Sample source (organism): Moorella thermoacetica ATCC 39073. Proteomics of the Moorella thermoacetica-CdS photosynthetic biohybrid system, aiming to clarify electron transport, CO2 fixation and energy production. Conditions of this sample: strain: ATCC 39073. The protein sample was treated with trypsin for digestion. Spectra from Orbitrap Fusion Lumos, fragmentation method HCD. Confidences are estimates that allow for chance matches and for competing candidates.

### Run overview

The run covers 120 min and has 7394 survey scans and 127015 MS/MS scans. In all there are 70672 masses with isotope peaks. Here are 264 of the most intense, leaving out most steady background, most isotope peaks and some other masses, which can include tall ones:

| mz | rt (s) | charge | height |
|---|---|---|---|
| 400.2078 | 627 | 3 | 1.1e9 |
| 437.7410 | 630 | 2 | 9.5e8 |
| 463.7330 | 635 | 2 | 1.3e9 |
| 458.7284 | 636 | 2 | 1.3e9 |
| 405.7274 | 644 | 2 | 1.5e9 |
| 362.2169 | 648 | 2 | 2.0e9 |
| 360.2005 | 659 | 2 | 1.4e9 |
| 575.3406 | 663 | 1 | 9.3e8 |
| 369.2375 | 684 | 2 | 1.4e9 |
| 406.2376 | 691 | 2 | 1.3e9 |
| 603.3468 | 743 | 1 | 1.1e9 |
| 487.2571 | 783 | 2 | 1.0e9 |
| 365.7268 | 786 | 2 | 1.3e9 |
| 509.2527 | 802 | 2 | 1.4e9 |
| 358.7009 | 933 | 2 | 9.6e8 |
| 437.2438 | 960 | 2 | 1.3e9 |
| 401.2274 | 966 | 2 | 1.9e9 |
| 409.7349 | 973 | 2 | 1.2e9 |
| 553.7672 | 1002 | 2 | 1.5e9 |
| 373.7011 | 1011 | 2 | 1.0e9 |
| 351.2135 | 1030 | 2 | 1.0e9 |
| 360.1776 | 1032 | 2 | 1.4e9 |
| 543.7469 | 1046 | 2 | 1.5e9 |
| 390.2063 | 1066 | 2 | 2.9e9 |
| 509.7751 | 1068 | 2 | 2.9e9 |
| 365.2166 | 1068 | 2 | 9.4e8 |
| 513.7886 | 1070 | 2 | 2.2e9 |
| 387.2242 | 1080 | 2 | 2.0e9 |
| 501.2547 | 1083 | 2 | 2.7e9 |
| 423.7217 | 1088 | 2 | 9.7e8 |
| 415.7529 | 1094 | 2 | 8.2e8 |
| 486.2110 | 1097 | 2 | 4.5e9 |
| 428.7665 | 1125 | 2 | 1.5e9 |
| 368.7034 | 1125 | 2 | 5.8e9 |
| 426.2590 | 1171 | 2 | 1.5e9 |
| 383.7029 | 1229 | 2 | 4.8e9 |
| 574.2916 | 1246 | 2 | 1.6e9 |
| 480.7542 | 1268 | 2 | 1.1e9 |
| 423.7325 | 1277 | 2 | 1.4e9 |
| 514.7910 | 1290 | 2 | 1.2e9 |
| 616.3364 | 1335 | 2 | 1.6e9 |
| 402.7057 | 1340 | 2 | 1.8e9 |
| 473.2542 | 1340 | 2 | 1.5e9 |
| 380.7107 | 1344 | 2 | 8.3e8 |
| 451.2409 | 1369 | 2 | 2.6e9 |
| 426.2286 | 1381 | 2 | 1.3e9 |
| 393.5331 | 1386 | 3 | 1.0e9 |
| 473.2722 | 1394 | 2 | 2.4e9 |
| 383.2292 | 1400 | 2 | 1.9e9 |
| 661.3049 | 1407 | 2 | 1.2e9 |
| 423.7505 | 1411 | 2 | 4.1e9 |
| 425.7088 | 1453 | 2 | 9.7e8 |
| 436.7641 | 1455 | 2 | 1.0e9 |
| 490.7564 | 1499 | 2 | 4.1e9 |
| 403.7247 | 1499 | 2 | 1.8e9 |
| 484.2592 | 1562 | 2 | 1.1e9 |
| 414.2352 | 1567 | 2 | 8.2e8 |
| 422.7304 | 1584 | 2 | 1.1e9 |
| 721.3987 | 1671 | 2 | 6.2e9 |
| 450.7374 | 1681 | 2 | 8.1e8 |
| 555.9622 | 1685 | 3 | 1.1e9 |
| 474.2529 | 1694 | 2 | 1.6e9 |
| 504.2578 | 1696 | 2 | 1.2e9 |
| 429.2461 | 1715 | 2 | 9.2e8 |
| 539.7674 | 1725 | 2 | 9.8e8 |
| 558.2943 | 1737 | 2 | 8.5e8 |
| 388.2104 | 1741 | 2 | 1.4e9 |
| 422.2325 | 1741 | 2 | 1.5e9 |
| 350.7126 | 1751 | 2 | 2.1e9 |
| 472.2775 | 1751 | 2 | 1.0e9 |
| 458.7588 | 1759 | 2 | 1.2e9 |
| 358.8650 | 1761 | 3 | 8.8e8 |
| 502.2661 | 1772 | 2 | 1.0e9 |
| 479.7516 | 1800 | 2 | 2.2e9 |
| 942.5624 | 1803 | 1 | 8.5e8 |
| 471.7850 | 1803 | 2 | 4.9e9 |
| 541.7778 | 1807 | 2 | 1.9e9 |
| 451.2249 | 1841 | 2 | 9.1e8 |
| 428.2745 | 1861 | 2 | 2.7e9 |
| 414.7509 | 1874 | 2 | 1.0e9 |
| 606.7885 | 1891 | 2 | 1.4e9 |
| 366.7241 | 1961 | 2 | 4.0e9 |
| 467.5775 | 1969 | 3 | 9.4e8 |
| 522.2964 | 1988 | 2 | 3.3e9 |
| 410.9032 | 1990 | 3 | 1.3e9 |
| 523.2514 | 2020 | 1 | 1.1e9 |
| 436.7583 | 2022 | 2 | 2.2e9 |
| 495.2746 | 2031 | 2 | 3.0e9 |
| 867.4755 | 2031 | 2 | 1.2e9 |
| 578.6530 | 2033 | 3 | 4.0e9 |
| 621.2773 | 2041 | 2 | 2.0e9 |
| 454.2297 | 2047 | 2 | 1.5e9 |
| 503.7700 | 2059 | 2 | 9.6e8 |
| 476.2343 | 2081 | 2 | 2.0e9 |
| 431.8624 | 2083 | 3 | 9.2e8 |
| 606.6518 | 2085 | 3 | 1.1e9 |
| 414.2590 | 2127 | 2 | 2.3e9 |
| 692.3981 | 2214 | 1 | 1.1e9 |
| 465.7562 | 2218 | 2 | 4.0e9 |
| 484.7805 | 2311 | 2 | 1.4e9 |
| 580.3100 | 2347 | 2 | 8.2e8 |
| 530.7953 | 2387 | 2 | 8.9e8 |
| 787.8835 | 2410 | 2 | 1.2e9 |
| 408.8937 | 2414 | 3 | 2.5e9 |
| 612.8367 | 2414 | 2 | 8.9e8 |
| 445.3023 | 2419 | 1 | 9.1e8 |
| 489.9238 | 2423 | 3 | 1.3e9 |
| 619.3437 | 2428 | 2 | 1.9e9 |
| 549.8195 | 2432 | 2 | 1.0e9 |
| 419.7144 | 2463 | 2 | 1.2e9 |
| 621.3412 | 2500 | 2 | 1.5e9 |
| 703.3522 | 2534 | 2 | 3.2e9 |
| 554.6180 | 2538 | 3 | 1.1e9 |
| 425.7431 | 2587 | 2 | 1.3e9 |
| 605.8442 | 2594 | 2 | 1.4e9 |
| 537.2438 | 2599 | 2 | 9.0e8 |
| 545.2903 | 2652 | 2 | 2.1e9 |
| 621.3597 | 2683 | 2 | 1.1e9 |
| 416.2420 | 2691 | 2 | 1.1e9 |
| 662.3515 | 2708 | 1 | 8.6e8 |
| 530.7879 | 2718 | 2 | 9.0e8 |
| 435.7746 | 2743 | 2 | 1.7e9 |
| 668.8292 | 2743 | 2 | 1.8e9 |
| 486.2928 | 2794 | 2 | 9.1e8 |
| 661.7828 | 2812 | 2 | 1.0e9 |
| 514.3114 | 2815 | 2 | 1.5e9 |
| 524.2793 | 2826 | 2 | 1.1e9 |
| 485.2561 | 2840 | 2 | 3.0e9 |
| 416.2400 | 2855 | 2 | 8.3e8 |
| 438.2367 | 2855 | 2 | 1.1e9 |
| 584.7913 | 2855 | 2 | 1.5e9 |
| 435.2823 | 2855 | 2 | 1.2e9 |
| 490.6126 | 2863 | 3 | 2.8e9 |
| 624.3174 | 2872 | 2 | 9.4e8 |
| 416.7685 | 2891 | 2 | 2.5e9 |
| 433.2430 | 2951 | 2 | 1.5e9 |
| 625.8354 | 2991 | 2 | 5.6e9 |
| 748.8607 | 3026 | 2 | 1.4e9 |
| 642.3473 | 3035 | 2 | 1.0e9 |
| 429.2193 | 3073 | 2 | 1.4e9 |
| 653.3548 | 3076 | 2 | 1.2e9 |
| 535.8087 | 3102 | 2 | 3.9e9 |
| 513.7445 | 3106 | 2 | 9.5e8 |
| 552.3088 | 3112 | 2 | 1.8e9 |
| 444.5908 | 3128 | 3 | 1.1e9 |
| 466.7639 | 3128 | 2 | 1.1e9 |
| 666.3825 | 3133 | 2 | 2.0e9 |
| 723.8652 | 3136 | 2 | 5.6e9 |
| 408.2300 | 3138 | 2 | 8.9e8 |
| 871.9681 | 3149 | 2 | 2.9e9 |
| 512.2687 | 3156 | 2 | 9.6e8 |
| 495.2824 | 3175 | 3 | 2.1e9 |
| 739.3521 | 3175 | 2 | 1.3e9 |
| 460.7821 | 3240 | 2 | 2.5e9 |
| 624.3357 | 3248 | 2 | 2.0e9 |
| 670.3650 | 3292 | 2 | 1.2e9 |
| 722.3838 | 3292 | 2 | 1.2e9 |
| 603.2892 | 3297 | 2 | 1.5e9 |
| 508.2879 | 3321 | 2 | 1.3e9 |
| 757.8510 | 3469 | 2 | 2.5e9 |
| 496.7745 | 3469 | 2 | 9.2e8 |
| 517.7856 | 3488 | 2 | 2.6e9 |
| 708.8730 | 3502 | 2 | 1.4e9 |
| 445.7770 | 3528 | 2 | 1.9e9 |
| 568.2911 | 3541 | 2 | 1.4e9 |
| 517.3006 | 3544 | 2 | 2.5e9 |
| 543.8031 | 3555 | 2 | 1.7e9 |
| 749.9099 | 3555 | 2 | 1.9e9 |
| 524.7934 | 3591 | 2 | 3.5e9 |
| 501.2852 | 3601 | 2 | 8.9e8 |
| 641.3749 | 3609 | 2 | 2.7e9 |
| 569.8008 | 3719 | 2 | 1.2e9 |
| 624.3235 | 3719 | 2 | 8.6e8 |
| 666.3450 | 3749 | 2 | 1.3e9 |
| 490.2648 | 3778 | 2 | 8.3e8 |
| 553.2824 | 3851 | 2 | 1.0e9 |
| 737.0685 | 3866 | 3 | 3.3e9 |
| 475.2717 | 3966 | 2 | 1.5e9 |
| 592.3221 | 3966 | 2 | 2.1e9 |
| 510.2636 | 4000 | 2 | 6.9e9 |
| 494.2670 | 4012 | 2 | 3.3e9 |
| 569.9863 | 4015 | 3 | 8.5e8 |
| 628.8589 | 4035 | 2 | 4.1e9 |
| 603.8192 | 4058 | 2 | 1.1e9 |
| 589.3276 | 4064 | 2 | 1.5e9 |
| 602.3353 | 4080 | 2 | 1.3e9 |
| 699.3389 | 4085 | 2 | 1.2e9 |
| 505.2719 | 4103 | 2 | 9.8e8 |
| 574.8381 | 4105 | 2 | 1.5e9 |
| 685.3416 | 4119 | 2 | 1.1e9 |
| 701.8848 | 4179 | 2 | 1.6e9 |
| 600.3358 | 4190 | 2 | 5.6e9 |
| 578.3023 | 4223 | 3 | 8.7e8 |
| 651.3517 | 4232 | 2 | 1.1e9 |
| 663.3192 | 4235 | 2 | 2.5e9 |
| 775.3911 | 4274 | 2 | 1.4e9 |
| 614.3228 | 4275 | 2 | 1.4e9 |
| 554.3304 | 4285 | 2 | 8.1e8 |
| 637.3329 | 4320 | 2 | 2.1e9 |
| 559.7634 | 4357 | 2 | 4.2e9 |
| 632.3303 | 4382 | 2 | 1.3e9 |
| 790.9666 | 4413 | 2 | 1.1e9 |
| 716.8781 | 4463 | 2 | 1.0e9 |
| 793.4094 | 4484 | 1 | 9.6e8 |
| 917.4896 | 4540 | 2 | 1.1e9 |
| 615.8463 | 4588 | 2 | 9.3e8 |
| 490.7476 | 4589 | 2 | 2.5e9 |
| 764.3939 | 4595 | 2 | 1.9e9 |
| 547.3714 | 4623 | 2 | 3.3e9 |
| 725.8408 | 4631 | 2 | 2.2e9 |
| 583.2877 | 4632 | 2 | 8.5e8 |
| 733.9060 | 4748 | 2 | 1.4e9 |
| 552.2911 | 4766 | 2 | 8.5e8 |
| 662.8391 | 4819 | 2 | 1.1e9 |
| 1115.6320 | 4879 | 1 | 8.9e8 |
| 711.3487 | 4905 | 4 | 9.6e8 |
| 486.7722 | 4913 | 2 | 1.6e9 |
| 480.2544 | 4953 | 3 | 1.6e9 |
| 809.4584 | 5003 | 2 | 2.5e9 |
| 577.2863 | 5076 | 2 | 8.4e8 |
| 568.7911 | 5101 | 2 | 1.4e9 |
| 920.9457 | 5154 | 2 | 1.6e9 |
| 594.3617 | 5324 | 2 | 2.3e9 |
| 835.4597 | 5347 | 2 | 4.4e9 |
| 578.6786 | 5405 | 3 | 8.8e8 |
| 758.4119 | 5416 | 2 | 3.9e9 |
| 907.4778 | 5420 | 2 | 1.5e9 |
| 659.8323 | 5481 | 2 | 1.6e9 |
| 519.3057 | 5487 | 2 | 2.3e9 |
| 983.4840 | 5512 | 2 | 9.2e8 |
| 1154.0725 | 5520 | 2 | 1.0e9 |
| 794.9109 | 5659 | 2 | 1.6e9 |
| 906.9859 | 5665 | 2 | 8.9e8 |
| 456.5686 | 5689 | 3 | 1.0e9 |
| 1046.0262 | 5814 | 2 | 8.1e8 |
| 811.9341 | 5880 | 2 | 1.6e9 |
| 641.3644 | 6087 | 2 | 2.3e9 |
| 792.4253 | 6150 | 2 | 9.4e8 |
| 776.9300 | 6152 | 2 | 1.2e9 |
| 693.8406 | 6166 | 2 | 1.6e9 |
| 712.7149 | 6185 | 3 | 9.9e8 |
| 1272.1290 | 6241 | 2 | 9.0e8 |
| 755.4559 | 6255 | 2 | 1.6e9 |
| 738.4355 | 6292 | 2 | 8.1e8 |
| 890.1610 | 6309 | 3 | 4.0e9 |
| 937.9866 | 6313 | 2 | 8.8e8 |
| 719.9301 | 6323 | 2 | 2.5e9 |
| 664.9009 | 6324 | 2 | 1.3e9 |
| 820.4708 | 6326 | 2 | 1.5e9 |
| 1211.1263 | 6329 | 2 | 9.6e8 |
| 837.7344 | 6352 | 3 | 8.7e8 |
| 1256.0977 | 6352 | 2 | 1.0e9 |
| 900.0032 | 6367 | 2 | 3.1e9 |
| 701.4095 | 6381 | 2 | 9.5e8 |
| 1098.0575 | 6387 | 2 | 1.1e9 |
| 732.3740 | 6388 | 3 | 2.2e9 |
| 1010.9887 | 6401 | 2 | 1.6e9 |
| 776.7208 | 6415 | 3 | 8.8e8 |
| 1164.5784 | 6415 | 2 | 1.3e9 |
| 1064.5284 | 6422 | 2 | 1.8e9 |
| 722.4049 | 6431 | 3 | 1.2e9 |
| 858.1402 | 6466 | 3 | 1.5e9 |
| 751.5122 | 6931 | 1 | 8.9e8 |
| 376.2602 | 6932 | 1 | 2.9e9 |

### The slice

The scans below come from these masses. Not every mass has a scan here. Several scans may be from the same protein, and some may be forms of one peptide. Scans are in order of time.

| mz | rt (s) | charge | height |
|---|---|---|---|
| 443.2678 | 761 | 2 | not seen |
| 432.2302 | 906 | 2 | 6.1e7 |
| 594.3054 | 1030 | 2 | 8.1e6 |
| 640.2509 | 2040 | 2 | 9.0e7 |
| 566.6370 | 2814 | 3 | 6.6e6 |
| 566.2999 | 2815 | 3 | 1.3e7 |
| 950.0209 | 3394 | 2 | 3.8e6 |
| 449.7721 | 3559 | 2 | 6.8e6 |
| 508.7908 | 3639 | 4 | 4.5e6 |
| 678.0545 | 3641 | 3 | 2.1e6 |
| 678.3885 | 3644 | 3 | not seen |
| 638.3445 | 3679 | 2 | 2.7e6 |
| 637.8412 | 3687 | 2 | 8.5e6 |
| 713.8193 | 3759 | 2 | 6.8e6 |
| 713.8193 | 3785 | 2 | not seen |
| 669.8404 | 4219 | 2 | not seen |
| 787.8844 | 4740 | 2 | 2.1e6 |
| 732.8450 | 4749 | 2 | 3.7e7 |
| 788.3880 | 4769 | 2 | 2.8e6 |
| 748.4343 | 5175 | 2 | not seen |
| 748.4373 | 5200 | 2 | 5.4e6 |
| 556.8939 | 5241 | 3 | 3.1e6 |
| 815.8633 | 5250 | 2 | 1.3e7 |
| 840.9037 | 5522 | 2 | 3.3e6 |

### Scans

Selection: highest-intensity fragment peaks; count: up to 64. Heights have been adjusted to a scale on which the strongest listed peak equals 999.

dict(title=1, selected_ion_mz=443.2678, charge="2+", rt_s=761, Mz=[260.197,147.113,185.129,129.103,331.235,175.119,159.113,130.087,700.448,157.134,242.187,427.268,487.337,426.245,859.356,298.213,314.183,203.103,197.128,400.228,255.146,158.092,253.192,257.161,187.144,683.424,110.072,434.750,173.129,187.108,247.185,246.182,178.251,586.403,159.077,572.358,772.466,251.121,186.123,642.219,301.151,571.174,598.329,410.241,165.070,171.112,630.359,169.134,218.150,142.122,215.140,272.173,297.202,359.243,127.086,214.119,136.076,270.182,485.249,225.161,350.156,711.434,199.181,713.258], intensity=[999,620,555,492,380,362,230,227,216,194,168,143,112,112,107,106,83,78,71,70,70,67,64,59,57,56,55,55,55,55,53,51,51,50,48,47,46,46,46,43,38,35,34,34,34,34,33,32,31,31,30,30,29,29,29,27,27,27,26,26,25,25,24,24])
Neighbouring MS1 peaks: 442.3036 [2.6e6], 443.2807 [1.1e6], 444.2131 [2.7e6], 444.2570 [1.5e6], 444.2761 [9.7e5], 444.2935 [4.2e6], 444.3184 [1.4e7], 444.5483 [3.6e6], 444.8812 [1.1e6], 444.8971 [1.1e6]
Top candidate: RQAELIR (0.20); or RQAELLR (0.10)
I/L variants: identical fragment masses.
Protein: Small ribosomal subunit biogenesis GTPase RsgA (rsgA, Q2RK09), if the peptide is right
Peaks accounted for (best match): 175.119 is y_1; 158.092 is y_1-NH3; 434.750 is precursor-NH3++; 598.329 is b_5; 485.249 is b_4

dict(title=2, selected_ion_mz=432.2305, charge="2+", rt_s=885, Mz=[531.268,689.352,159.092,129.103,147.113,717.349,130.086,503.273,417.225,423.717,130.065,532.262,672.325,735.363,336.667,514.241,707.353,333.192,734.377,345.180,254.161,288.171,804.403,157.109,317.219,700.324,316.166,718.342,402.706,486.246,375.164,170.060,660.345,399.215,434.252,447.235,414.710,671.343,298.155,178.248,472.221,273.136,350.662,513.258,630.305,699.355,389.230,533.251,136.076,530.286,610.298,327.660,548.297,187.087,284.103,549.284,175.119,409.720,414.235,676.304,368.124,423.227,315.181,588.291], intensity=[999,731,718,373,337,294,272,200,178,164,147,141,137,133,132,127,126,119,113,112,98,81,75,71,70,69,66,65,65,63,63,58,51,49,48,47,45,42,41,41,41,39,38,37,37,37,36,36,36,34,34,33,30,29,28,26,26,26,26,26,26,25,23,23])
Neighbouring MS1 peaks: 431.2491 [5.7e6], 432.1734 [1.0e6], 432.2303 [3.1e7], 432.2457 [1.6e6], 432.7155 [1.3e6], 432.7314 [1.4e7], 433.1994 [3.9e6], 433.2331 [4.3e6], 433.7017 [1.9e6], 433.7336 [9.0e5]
Top candidate: no peptide assigned

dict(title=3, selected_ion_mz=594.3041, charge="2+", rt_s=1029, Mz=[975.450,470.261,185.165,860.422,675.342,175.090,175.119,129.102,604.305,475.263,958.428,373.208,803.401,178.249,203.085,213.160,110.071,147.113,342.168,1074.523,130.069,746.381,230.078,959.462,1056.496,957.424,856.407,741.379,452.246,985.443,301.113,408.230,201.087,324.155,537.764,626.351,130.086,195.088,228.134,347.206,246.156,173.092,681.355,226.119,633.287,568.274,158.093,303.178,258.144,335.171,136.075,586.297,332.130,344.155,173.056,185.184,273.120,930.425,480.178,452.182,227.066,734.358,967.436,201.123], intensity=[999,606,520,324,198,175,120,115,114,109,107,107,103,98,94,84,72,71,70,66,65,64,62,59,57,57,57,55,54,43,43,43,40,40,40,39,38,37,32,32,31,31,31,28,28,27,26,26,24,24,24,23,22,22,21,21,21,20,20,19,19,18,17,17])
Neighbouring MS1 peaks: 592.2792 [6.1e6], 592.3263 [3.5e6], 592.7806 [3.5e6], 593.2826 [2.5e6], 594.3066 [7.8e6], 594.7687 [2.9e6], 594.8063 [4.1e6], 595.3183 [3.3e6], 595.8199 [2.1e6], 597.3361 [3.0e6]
Top candidate: IVDGGAAEQTAR (0.99)
Protein: Endoribonuclease L-PSP (Moth_1495, Q2RID5)
Peaks accounted for: 975.450 is y_10; 185.165 is a_2; 860.422 is y_9; 675.342 is y_6; 175.119 is y_1; 604.305 is y_5; 475.263 is y_4; 958.428 is y_10-NH3; 803.401 is y_8; 213.160 is b_2; 1074.523 is y_11; 746.381 is y_7; 230.078 is DGG internal; 301.113 is DGGA internal; 201.087 is AE internal; 537.764 is y_11++; 347.206 is y_3; 246.156 is y_2; 173.092 is TA internal; 158.093 is y_1-NH3; 586.297 is y_5-H2O; 173.056 is DG internal

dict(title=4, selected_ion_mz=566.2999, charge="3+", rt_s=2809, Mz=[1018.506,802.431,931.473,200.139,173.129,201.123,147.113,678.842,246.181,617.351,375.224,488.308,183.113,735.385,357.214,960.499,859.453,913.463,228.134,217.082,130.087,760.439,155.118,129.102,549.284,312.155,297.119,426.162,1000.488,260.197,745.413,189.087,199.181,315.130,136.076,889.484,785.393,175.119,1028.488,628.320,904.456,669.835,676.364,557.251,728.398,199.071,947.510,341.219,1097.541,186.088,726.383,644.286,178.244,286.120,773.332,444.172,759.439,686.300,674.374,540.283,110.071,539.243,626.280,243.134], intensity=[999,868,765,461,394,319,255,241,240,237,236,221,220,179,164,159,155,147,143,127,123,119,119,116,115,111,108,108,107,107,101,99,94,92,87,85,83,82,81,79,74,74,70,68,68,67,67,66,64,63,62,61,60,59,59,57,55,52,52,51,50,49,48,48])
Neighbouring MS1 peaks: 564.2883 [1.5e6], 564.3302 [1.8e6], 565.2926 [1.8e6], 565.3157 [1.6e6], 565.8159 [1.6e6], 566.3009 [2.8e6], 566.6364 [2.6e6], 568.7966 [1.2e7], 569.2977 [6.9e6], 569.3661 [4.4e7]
Top candidate: NLITSAHTGQGIDELK (0.98)
Protein: Small ribosomal subunit biogenesis GTPase RsgA (rsgA, Q2RK09)
Peaks accounted for: 802.431 is y_7; 200.139 is a_2; 147.113 is y_1; 678.842 is y_13++; 617.351 is y_5; 735.385 is y_14++; 960.499 is y_9; 859.453 is y_8; 228.134 is b_2; 130.087 is y_1-NH3; 129.102 is y_1-H2O; 549.284 is y_10++; 260.197 is y_2; 628.320 is y_12++; 669.835 is y_13-H2O++; 341.219 is b_3; 726.383 is y_14-H2O++; 674.374 is y_6; 540.283 is y_10-H2O++; 110.071 is immonium H

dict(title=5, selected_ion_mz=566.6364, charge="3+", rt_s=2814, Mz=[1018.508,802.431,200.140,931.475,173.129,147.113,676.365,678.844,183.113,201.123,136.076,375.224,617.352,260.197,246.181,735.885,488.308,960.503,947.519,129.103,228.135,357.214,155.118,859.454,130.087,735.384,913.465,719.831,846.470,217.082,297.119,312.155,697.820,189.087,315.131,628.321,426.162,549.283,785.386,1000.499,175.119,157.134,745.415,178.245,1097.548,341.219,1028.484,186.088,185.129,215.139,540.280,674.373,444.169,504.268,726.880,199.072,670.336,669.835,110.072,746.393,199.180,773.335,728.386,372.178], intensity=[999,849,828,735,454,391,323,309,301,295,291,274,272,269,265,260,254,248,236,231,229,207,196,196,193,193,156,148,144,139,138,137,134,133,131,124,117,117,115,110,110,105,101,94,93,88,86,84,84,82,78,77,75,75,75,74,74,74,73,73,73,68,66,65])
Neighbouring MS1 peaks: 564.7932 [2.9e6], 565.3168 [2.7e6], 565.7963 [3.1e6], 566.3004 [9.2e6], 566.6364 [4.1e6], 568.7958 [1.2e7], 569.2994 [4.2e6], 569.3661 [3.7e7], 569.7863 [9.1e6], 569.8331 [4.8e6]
Top candidate: NLITSAHTGQGIDELK picked at isotope +1 (0.98)
Protein: Small ribosomal subunit biogenesis GTPase RsgA (rsgA, Q2RK09)
Peaks accounted for: 802.431 is y_7; 200.140 is a_2; 147.113 is y_1; 678.844 is y_13++; 617.352 is y_5; 260.197 is y_2; 735.885 is y_14++ M+1; 960.503 is y_9; 129.103 is y_1-H2O; 228.135 is b_2; 859.454 is y_8; 130.087 is y_1-NH3; 735.384 is y_14++; 628.321 is y_12++; 549.283 is y_10++; 341.219 is b_3; 540.280 is y_10-H2O++; 674.373 is y_6; 504.268 is y_4; 670.336 is y_13-H2O++ M+1; 669.835 is y_13-H2O++; 110.072 is immonium H

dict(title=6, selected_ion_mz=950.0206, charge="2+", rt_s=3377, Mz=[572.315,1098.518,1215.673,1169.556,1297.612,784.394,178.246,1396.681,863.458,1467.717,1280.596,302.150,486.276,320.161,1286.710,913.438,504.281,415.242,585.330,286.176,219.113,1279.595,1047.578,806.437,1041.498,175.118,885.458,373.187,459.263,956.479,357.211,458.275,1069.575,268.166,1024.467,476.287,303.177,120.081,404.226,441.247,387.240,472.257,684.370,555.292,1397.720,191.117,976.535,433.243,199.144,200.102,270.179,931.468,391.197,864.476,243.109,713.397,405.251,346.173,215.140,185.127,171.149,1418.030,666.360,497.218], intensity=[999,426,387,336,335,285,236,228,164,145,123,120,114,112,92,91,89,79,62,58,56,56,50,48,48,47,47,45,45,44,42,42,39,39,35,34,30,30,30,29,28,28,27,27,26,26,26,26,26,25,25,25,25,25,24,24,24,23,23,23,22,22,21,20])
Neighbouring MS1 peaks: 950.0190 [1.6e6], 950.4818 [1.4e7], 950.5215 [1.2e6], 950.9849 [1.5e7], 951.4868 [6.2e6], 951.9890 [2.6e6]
Top candidate: VVATNQAPAAIGPYSQAIK (0.90)
Protein: Endoribonuclease L-PSP (Moth_1495, Q2RID5)
Peaks accounted for: 1215.673 is y_12; 863.458 is y_8; 1286.710 is y_13; 1047.578 is y_10; 806.437 is y_7; 684.370 is b_7; 1397.720 is y_14-NH3; 976.535 is y_9; 199.144 is b_2; 270.179 is b_3; 171.149 is a_2; 666.360 is b_7-H2O
Probably mixed in: FATLAVQAGQEPDPATGAR (2+, m/z 950.48): 175.118 is y_1; 219.113 is b_2; 303.177 is y_3; 320.161 is b_3; 404.226 is y_4; 433.243 is b_4; 504.281 is b_5; 572.315 is y_6; 784.394 is y_8; 913.438 is y_9; 1041.498 is y_10; 1098.518 is y_11; 1169.556 is y_12; 1297.612 is y_13; 1396.681 is y_14; 1467.717 is y_15

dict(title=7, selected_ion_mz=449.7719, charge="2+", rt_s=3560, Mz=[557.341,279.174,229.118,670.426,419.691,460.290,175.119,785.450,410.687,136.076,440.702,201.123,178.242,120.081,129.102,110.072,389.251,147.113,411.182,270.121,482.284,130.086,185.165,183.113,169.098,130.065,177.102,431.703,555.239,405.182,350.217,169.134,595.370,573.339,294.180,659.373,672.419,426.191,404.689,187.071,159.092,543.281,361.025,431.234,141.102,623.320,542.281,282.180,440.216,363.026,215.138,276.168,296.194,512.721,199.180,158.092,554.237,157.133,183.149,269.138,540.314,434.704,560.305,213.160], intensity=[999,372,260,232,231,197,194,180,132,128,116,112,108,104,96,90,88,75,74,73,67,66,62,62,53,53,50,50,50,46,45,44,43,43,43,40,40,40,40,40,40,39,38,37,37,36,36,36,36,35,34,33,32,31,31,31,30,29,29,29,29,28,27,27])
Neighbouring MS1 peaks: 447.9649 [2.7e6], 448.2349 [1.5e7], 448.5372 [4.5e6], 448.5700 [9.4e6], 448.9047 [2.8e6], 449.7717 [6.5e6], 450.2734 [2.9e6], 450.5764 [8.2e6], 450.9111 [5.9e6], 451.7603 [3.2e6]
Top candidate: LDLPAITR (0.99)
Protein: Small ribosomal subunit biogenesis GTPase RsgA (rsgA, Q2RK09)
Peaks accounted for: 557.341 is y_5; 279.174 is y_5++; 229.118 is b_2; 670.426 is y_6; 460.290 is y_4; 175.119 is y_1; 785.450 is y_7; 201.123 is a_2; 389.251 is y_3; 169.098 is PA internal; 141.102 is PA-CO internal; 282.180 is LPA internal; 215.138 is IT internal; 276.168 is y_2; 158.092 is y_1-NH3; 540.314 is y_5-NH3

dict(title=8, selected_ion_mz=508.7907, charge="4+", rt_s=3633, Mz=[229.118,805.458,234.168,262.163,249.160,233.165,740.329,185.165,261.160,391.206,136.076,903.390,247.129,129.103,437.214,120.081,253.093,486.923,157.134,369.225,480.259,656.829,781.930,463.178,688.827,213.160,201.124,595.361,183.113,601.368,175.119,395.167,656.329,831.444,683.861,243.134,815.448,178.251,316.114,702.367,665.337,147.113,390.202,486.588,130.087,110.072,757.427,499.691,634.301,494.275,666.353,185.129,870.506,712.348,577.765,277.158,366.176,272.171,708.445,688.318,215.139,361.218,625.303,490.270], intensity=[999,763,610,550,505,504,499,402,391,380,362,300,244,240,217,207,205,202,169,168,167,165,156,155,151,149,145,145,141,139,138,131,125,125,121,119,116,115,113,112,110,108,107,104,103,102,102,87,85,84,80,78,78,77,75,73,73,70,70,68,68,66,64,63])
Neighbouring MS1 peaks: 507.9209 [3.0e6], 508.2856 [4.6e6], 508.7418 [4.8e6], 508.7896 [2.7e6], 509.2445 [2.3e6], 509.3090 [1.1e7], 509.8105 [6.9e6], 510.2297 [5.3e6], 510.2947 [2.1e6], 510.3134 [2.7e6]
Top candidate: VEIKPVGPGEGVIEDLKPR (0.90)
Protein: Small ribosomal subunit biogenesis GTPase RsgA (rsgA, Q2RK09)
Peaks accounted for: 229.118 is b_2; 781.930 is y_15++; 201.124 is a_2; 175.119 is y_1; 757.427 is y_6; 870.506 is y_7; 272.171 is y_2

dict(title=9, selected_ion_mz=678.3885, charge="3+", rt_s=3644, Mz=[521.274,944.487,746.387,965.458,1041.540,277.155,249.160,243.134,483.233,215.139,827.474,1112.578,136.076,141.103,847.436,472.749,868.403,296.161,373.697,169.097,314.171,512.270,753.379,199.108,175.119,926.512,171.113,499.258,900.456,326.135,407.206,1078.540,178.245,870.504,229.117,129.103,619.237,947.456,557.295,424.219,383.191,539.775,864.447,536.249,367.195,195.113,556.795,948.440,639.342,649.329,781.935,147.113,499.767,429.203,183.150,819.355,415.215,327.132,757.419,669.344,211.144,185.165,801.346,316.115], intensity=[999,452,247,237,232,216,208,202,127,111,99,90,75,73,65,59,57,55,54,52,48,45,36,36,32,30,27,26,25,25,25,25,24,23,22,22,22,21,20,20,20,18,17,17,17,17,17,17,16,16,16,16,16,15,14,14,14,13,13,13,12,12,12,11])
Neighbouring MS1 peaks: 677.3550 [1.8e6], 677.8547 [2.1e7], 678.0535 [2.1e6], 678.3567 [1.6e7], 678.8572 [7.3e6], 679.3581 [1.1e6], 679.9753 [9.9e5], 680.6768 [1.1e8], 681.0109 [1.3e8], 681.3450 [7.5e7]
Top candidate: VEIKPVGPGEGVIEDLKPR picked at isotope +1 (0.60)
Protein: Small ribosomal subunit biogenesis GTPase RsgA (rsgA, Q2RK09), if the peptide is right
Peaks accounted for: 175.119 is y_1; 870.504 is y_7; 229.117 is b_2; 781.935 is y_15++; 757.419 is y_6

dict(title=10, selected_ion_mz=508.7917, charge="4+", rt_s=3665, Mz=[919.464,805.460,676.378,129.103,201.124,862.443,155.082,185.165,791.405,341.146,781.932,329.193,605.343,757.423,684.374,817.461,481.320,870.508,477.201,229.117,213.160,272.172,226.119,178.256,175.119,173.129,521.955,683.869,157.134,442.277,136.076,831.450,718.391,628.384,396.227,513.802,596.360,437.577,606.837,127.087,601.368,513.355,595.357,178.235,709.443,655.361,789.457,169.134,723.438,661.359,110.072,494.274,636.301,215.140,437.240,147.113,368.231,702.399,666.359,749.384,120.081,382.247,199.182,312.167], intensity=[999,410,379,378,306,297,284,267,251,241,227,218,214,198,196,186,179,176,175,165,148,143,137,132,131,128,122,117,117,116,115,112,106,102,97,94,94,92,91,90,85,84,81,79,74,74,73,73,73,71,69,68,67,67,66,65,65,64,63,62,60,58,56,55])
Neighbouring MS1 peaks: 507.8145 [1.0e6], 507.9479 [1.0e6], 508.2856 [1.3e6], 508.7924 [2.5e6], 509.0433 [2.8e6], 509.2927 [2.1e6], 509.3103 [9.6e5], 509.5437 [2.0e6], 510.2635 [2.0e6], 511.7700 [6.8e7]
Same precursor as scan 8. The peaks in common include scan 8's b_2, y_1, y_2, y_6, y_7 and y_15++.
Top candidate: VEIKPVGPGEGVIEDLKPR (0.99)
Protein: Small ribosomal subunit biogenesis GTPase RsgA (rsgA, Q2RK09)
Peaks accounted for: 201.124 is a_2; 341.146 is GPGE internal; 781.932 is y_15++; 757.423 is y_6; 870.508 is y_7; 229.117 is b_2; 272.172 is y_2; 175.119 is y_1; 683.869 is y_13++; 628.384 is y_5; 513.802 is y_9++; 437.577 is y_12+++ M+1; 606.837 is y_11++; 513.355 is y_4; 655.361 is y_12++; 723.438 is b_7; 437.240 is y_12+++; 382.247 is KPVG internal

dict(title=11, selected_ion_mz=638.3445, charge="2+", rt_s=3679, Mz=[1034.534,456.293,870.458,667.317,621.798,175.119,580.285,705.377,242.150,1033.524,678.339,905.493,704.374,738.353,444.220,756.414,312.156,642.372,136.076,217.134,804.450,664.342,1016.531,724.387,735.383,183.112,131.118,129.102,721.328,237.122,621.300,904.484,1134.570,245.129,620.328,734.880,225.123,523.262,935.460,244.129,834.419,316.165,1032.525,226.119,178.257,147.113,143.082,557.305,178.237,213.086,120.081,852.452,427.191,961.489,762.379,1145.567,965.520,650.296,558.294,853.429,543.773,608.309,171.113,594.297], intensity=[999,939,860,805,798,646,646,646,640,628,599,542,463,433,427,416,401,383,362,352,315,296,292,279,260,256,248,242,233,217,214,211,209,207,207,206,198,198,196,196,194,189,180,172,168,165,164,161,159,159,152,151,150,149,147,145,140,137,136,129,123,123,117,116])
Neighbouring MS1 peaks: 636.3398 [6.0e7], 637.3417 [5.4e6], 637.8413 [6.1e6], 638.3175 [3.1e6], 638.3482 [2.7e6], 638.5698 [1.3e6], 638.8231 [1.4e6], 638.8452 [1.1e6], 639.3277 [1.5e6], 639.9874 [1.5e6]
Top candidate: LQETVFLPGDR picked at isotope +1 (0.99)
Protein: Small ribosomal subunit biogenesis GTPase RsgA (rsgA, Q2RK09)
Peaks accounted for: 1034.534 is y_9 M+1; 175.119 is y_1; 705.377 is y_6 M+1; 242.150 is b_2; 1033.524 is y_9; 905.493 is y_8 M+1; 704.374 is y_6; 444.220 is y_4; 904.484 is y_8; 225.123 is b_2-NH3; 557.305 is y_5; 120.081 is immonium F; 427.191 is y_4-NH3

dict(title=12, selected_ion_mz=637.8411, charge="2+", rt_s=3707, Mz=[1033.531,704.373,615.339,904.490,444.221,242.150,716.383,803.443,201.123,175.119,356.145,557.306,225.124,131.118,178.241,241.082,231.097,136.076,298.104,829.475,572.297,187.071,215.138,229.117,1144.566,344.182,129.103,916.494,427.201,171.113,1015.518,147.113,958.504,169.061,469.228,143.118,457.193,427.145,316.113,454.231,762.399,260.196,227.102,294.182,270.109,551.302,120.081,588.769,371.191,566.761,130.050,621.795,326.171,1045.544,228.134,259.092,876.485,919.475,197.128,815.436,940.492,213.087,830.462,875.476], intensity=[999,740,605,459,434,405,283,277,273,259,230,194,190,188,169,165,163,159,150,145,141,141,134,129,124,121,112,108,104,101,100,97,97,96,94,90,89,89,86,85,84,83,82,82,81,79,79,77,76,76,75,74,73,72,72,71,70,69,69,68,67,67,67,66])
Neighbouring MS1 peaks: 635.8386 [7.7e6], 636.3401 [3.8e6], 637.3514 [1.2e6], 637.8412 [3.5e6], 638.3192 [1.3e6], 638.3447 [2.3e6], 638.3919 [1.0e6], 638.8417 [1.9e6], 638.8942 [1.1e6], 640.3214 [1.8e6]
Top candidate: LQETVFLPGDR (0.99)
Protein: Small ribosomal subunit biogenesis GTPase RsgA (rsgA, Q2RK09)
Peaks accounted for: 1033.531 is y_9; 704.373 is y_6; 904.490 is y_8; 444.221 is y_4; 242.150 is b_2; 803.443 is y_7; 201.123 is TV internal; 175.119 is y_1; 557.306 is y_5; 225.124 is b_2-NH3; 231.097 is ET internal; 572.297 is y_10-H2O++; 1144.566 is y_10-NH3; 1015.518 is y_9-H2O; 454.231 is b_4-H2O; 270.109 is PGD internal; 120.081 is immonium F; 371.191 is b_3; 213.087 is ET-H2O internal

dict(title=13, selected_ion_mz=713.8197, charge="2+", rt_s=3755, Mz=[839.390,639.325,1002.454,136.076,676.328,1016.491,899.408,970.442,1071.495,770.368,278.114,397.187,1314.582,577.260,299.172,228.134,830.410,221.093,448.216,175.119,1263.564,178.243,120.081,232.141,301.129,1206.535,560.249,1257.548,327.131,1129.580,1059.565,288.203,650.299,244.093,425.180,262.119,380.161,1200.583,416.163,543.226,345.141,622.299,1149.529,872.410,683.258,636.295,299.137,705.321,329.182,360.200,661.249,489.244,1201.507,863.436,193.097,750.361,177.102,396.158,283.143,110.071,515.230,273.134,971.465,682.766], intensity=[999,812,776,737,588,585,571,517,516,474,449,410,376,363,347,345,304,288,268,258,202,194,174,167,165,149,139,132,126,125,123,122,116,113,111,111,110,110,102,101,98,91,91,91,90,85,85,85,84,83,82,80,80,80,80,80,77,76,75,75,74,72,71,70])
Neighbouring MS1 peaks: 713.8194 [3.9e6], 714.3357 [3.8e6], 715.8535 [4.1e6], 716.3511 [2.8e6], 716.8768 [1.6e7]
Top candidate: YGGFYYVESEGR (0.99)
Protein: Small ribosomal subunit biogenesis GTPase RsgA (rsgA, Q2RK09)
Peaks accounted for: 839.390 is y_7; 1002.454 is y_8; 136.076 is immonium Y; 676.328 is y_6; 278.114 is b_3; 397.187 is a_4; 577.260 is y_5; 221.093 is b_2; 448.216 is y_4; 175.119 is y_1; 1263.564 is y_11; 120.081 is immonium F; 232.141 is y_2; 1206.535 is y_10; 425.180 is b_4; 262.119 is GGF internal; 1149.529 is y_9; 193.097 is a_2
Probably mixed in: LNAIWGNAVEQGR (2+, m/z 714.37): 228.134 is b_2; 299.172 is b_3; 360.200 is y_3; 489.244 is y_4; 830.410 is y_8; 1016.491 is y_9; 1129.580 is y_10

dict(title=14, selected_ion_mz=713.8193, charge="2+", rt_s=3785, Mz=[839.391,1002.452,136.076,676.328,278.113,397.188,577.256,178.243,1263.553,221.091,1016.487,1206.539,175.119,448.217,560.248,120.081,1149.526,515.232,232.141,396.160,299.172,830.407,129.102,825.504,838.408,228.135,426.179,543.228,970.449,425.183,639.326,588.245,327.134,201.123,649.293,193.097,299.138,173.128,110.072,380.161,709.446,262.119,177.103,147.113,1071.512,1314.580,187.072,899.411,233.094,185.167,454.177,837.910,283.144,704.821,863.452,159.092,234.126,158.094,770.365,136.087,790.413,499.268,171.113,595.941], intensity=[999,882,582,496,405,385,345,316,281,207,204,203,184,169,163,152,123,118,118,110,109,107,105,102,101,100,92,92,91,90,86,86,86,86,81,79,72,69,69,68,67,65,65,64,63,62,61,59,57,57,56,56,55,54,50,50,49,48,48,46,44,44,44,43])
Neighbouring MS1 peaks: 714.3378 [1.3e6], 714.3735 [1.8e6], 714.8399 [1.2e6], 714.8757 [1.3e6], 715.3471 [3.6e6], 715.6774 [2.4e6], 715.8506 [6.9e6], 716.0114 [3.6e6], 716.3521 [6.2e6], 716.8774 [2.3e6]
The same precursor as scan 13 and at about the same time. Shared peaks include scan 13's y_4, y_5, y_6, y_7, y_8, y_9, y_10 and y_11.
Top candidate: YGGFYYVESEGR (0.99)
Protein: Small ribosomal subunit biogenesis GTPase RsgA (rsgA, Q2RK09)
Peaks accounted for: 839.391 is y_7; 1002.452 is y_8; 136.076 is immonium Y; 676.328 is y_6; 278.113 is b_3; 397.188 is a_4; 577.256 is y_5; 1263.553 is y_11; 221.091 is b_2; 1206.539 is y_10; 175.119 is y_1; 448.217 is y_4; 560.248 is a_5; 120.081 is immonium F; 1149.526 is y_9; 232.141 is y_2; 425.183 is b_4; 588.245 is b_5; 327.134 is YY internal; 193.097 is a_2; 299.138 is YY-CO internal; 262.119 is GGF internal; 187.072 is EG internal; 704.821 is precursor-H2O++; 158.094 is y_1-NH3

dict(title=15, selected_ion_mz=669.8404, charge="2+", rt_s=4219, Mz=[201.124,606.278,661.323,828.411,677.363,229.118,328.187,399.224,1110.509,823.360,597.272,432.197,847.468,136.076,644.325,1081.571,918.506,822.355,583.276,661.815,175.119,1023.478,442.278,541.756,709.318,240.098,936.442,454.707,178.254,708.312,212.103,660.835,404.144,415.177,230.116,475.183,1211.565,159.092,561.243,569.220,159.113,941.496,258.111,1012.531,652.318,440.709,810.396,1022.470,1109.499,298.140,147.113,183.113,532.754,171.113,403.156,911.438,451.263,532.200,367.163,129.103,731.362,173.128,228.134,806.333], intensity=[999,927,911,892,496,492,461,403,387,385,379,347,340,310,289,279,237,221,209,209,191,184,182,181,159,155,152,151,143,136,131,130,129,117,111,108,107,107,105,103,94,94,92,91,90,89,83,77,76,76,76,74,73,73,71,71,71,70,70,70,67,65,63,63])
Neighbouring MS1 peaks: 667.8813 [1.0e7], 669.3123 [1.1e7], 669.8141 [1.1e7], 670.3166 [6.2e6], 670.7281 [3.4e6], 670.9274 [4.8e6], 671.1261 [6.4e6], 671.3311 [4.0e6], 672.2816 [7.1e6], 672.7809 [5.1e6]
Top candidate: QEYAGLPELYR (0.99)
Protein: Small ribosomal subunit biogenesis GTPase RsgA (rsgA, Q2RK09)
Peaks accounted for: 661.323 is precursor-NH3++; 677.363 is y_5; 847.468 is y_7; 136.076 is immonium Y; 1081.571 is y_9; 918.506 is y_8; 175.119 is y_1; 240.098 is b_2-H2O; 660.835 is precursor-H2O++; 404.144 is b_3-NH3; 230.116 is a_2; 475.183 is b_4-NH3; 258.111 is b_2; 451.263 is y_3; 532.200 is b_5-NH3
Probably mixed in: DISSLNFEPC(+57.02)R (2+, m/z 669.31): 229.118 is b_2; 561.243 is y_4; 708.312 is y_5; 822.355 is y_6; 1022.470 is y_8; 1109.499 is y_9

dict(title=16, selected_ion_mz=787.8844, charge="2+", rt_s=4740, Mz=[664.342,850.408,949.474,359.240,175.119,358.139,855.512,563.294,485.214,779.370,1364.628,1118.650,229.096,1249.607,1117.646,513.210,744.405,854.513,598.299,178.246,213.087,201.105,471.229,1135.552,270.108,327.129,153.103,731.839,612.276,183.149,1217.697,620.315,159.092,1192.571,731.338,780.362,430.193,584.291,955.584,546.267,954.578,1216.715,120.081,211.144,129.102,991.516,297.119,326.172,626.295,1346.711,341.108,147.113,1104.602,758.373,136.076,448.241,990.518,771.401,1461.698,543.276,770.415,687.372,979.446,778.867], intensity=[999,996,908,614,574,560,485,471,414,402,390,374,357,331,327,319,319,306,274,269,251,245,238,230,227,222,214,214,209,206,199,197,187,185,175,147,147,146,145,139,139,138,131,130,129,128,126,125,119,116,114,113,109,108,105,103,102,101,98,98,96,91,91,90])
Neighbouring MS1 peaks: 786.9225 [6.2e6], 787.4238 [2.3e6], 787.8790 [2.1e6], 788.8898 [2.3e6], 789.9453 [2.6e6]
Top candidate: LPDGGWVADTPGFSR (0.99)
Protein: Small ribosomal subunit biogenesis GTPase RsgA (rsgA, Q2RK09)
Peaks accounted for: 664.342 is y_6; 850.408 is y_8; 949.474 is y_9; 175.119 is y_1; 563.294 is y_5; 779.370 is y_7; 1364.628 is y_13; 1249.607 is y_12; 513.210 is PDGGW internal; 598.299 is a_6; 213.087 is PD internal; 1135.552 is y_10; 270.108 is PDG internal; 327.129 is PDGG internal; 731.839 is y_14++ M+1; 612.276 is PDGGWV internal; 183.149 is a_2; 159.092 is immonium W; 1192.571 is y_11; 731.338 is y_14++; 546.267 is y_5-NH3; 120.081 is immonium F; 211.144 is b_2; 326.172 is b_3; 626.295 is b_6

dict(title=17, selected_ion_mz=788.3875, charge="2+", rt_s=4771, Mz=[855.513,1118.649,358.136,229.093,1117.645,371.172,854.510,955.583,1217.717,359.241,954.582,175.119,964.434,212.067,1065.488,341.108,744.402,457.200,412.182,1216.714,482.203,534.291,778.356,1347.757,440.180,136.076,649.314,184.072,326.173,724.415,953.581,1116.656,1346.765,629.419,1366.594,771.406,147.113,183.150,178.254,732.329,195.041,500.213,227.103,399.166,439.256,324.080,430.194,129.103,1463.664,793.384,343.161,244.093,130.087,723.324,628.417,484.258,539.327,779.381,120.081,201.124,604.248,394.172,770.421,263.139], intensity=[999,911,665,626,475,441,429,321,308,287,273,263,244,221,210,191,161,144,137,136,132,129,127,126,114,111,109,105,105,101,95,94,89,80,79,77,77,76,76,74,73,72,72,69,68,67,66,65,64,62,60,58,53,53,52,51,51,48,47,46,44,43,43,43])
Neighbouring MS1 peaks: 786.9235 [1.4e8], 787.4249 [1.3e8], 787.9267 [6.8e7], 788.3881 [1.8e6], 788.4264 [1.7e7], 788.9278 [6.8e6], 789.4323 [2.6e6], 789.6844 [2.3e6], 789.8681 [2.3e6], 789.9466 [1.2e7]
Top candidate: LPDGGWVADTPGFSR picked at isotope +1 (0.25)
Protein: Small ribosomal subunit biogenesis GTPase RsgA (rsgA, Q2RK09), if the peptide is right
Peaks accounted for: 175.119 is y_1; 326.173 is b_3; 183.150 is a_2; 779.381 is y_7; 120.081 is immonium F

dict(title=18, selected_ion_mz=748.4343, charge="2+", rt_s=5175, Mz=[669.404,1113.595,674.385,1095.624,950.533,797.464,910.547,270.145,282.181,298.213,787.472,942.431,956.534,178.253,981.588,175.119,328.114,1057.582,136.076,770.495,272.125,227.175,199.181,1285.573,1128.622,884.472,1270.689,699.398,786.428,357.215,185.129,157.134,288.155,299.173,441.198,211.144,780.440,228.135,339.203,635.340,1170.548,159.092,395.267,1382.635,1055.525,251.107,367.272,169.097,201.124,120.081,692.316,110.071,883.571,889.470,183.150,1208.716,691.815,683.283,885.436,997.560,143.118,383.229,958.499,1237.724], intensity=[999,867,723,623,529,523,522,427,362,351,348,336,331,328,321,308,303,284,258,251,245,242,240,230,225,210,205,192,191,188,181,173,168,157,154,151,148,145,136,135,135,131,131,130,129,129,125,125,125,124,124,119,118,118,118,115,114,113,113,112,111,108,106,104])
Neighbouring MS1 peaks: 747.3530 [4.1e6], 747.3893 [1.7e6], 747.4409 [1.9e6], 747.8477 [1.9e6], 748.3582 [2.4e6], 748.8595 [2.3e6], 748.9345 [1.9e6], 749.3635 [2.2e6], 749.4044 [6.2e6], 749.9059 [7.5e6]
Top candidate: SSLLNAIQPGLNLR (0.98)
Protein: Small ribosomal subunit biogenesis GTPase RsgA (rsgA, Q2RK09)
Peaks accounted for: 669.404 is y_6; 1095.624 is y_10; 797.464 is y_7; 910.547 is y_8; 270.145 is b_3-H2O; 981.588 is y_9; 175.119 is y_1; 699.398 is b_7; 288.155 is b_3; 299.173 is LNA internal; 780.440 is y_7-NH3; 339.203 is IQP internal; 1208.716 is y_11; 383.229 is b_4-H2O
Probably mixed in: VDGIYYLPSITTR (2+, m/z 749.40): 272.125 is b_3; 674.385 is y_6; 787.472 is y_7; 950.533 is y_8; 1113.595 is y_9

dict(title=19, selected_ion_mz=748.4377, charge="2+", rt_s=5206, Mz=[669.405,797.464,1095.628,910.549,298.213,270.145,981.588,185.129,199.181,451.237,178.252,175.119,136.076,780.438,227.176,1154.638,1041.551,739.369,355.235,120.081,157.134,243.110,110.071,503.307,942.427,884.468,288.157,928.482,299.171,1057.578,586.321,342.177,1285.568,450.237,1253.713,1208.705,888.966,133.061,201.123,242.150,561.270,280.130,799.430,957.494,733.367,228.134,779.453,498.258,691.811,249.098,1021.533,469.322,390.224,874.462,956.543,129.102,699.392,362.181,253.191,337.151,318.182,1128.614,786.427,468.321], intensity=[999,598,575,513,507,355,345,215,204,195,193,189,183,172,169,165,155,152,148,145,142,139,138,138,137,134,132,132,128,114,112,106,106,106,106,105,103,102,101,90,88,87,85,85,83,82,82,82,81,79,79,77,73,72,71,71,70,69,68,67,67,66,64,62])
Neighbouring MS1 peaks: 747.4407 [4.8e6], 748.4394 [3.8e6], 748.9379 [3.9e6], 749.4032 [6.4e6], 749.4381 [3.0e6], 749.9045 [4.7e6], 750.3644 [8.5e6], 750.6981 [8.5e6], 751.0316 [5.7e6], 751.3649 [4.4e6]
Same precursor as scan 18. The peaks in common include scan 18's b_3, y_1, y_6, y_7, y_8, y_9, y_10 and y_11.
Top candidate: SSLLNAIQPGLNLR (0.99)
Protein: Small ribosomal subunit biogenesis GTPase RsgA (rsgA, Q2RK09)
Peaks accounted for: 669.405 is y_6; 797.464 is y_7; 1095.628 is y_10; 910.549 is y_8; 270.145 is b_3-H2O; 981.588 is y_9; 185.129 is AI internal; 199.181 is LL-CO internal; 175.119 is y_1; 780.438 is y_7-NH3; 227.176 is LL internal; 157.134 is AI-CO internal; 288.157 is b_3; 299.171 is LNA internal; 586.321 is b_6; 1208.705 is y_11; 201.123 is SL internal; 242.150 is IQ internal; 228.134 is LN internal; 498.258 is b_5-NH3

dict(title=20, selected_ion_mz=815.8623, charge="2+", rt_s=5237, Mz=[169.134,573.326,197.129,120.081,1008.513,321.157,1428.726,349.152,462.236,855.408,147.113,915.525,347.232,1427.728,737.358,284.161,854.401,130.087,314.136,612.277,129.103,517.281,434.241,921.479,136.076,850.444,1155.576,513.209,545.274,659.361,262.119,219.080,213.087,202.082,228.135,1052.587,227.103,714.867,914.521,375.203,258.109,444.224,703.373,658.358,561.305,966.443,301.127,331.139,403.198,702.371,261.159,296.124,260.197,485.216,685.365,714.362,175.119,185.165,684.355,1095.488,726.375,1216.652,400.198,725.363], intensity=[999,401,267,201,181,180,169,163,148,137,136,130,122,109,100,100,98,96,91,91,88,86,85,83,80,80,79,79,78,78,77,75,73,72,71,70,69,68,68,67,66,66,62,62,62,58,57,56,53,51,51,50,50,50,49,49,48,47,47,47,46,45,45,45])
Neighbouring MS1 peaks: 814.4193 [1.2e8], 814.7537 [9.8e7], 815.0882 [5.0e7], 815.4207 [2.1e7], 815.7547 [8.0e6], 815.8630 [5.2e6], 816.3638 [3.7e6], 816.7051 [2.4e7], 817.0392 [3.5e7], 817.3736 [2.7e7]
Top candidate: DMNDFSAINEVYGR (0.90)
Protein: Endoribonuclease L-PSP (Moth_1495, Q2RID5)
Peaks accounted for: 120.081 is immonium F; 1008.513 is y_9; 737.358 is y_6; 921.479 is y_8; 136.076 is immonium Y; 850.444 is y_7; 1155.576 is y_10; 219.080 is a_2; 175.119 is y_1

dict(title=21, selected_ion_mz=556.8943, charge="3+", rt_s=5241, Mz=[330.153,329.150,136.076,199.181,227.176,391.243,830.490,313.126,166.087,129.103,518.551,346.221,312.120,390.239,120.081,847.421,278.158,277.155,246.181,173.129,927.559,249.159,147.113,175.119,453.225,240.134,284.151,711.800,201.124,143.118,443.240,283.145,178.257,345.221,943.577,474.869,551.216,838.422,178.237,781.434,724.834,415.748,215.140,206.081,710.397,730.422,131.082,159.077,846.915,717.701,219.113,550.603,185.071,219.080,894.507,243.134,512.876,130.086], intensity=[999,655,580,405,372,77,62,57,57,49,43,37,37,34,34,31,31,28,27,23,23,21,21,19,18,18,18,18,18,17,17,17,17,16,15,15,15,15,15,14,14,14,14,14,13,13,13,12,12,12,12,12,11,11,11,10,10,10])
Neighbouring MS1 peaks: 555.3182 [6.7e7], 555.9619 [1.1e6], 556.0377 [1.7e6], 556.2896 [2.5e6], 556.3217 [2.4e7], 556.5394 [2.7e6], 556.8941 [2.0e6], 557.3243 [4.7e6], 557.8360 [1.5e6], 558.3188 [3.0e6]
Top candidate: unassigned

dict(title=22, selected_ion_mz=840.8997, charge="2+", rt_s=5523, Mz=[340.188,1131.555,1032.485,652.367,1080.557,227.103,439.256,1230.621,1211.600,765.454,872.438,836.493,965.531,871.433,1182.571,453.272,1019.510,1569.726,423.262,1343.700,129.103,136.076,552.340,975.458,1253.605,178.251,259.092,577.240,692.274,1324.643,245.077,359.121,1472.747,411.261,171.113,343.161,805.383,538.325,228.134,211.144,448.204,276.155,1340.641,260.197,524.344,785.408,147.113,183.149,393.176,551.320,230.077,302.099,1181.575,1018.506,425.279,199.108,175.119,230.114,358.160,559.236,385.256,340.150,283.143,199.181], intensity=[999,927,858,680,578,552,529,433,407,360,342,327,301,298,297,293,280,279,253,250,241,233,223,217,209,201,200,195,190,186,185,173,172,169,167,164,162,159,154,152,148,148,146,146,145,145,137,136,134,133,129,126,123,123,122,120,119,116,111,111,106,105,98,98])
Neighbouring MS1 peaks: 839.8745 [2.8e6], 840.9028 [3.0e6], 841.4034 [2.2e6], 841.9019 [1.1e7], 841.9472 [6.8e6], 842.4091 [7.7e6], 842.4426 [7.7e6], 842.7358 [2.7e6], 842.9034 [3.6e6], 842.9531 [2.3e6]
Top candidate: EEVAAYFPEMEPLR (0.90)
Protein: Small ribosomal subunit biogenesis GTPase RsgA (rsgA, Q2RK09)
Peaks accounted for: 871.433 is y_7; 136.076 is immonium Y; 259.092 is b_2; 1181.575 is y_9; 1018.506 is y_8; 175.119 is y_1; 358.160 is b_3; 385.256 is y_3; 340.150 is b_3-H2O
Probably mixed in: IGGDEMDEAITQYIK (2+, m/z 841.90): 147.113 is y_1; 171.113 is b_2; 228.134 is b_3; 260.197 is y_2; 343.161 is b_4; 423.262 is y_3; 551.320 is y_4; 652.367 is y_5; 765.454 is y_6; 836.493 is y_7; 965.531 is y_8; 1080.557 is y_9; 1211.600 is y_10; 1340.641 is y_11

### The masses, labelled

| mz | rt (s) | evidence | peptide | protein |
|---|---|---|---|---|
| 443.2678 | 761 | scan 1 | RQAELIR (only a guess) | rsgA, if the peptide is right |
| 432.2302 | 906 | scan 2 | unknown | - |
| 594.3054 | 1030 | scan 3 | IVDGGAAEQTAR | Endoribonuclease L-PSP (Q2RID5) |
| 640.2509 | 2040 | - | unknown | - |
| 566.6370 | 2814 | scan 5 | NLITSAHTGQGIDELK picked at isotope +1 | rsgA |
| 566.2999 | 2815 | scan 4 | NLITSAHTGQGIDELK | rsgA |
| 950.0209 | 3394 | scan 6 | VVATNQAPAAIGPYSQAIK | Endoribonuclease L-PSP (Q2RID5) |
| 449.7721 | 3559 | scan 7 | LDLPAITR | rsgA |
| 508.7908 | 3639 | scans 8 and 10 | VEIKPVGPGEGVIEDLKPR | rsgA |
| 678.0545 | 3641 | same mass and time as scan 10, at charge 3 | VEIKPVGPGEGVIEDLKPR | rsgA |
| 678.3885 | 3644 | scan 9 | VEIKPVGPGEGVIEDLKPR picked at isotope +1 (uncertain) | rsgA, if the peptide is right |
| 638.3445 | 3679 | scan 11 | LQETVFLPGDR picked at isotope +1 | rsgA |
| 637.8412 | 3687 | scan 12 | LQETVFLPGDR | rsgA |
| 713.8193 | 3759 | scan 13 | YGGFYYVESEGR | rsgA |
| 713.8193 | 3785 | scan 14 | YGGFYYVESEGR | rsgA |
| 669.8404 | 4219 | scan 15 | QEYAGLPELYR | rsgA |
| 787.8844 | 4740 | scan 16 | LPDGGWVADTPGFSR | rsgA |
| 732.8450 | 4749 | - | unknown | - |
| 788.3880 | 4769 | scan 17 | LPDGGWVADTPGFSR picked at isotope +1 (only a guess) | rsgA, if the peptide is right |
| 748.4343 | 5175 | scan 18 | SSLLNAIQPGLNLR | rsgA |
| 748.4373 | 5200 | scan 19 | SSLLNAIQPGLNLR | rsgA |
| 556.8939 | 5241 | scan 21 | unknown | - |
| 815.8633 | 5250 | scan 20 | DMNDFSAINEVYGR | Endoribonuclease L-PSP (Q2RID5) |
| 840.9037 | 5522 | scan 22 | EEVAAYFPEMEPLR | rsgA |

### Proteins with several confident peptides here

- Scans 3, 6 and 20: 3 peptides of Endoribonuclease L-PSP (Moth_1495, Q2RID5). These scans cover residues 6-24, 44-55 and 83-96 of its 133 residues.
- Scans 4, 5, 7, 8, 10, 11, 12, 13, 14, 15, 16, 18, 19 and 22: 9 peptides of Small ribosomal subunit biogenesis GTPase RsgA (rsgA, Q2RK09). These scans cover residues 9-20, 32-61, 118-128, 134-149, 168-181 and 204-240 of its 290 residues. Scans 1, 9 and 17 may belong here too.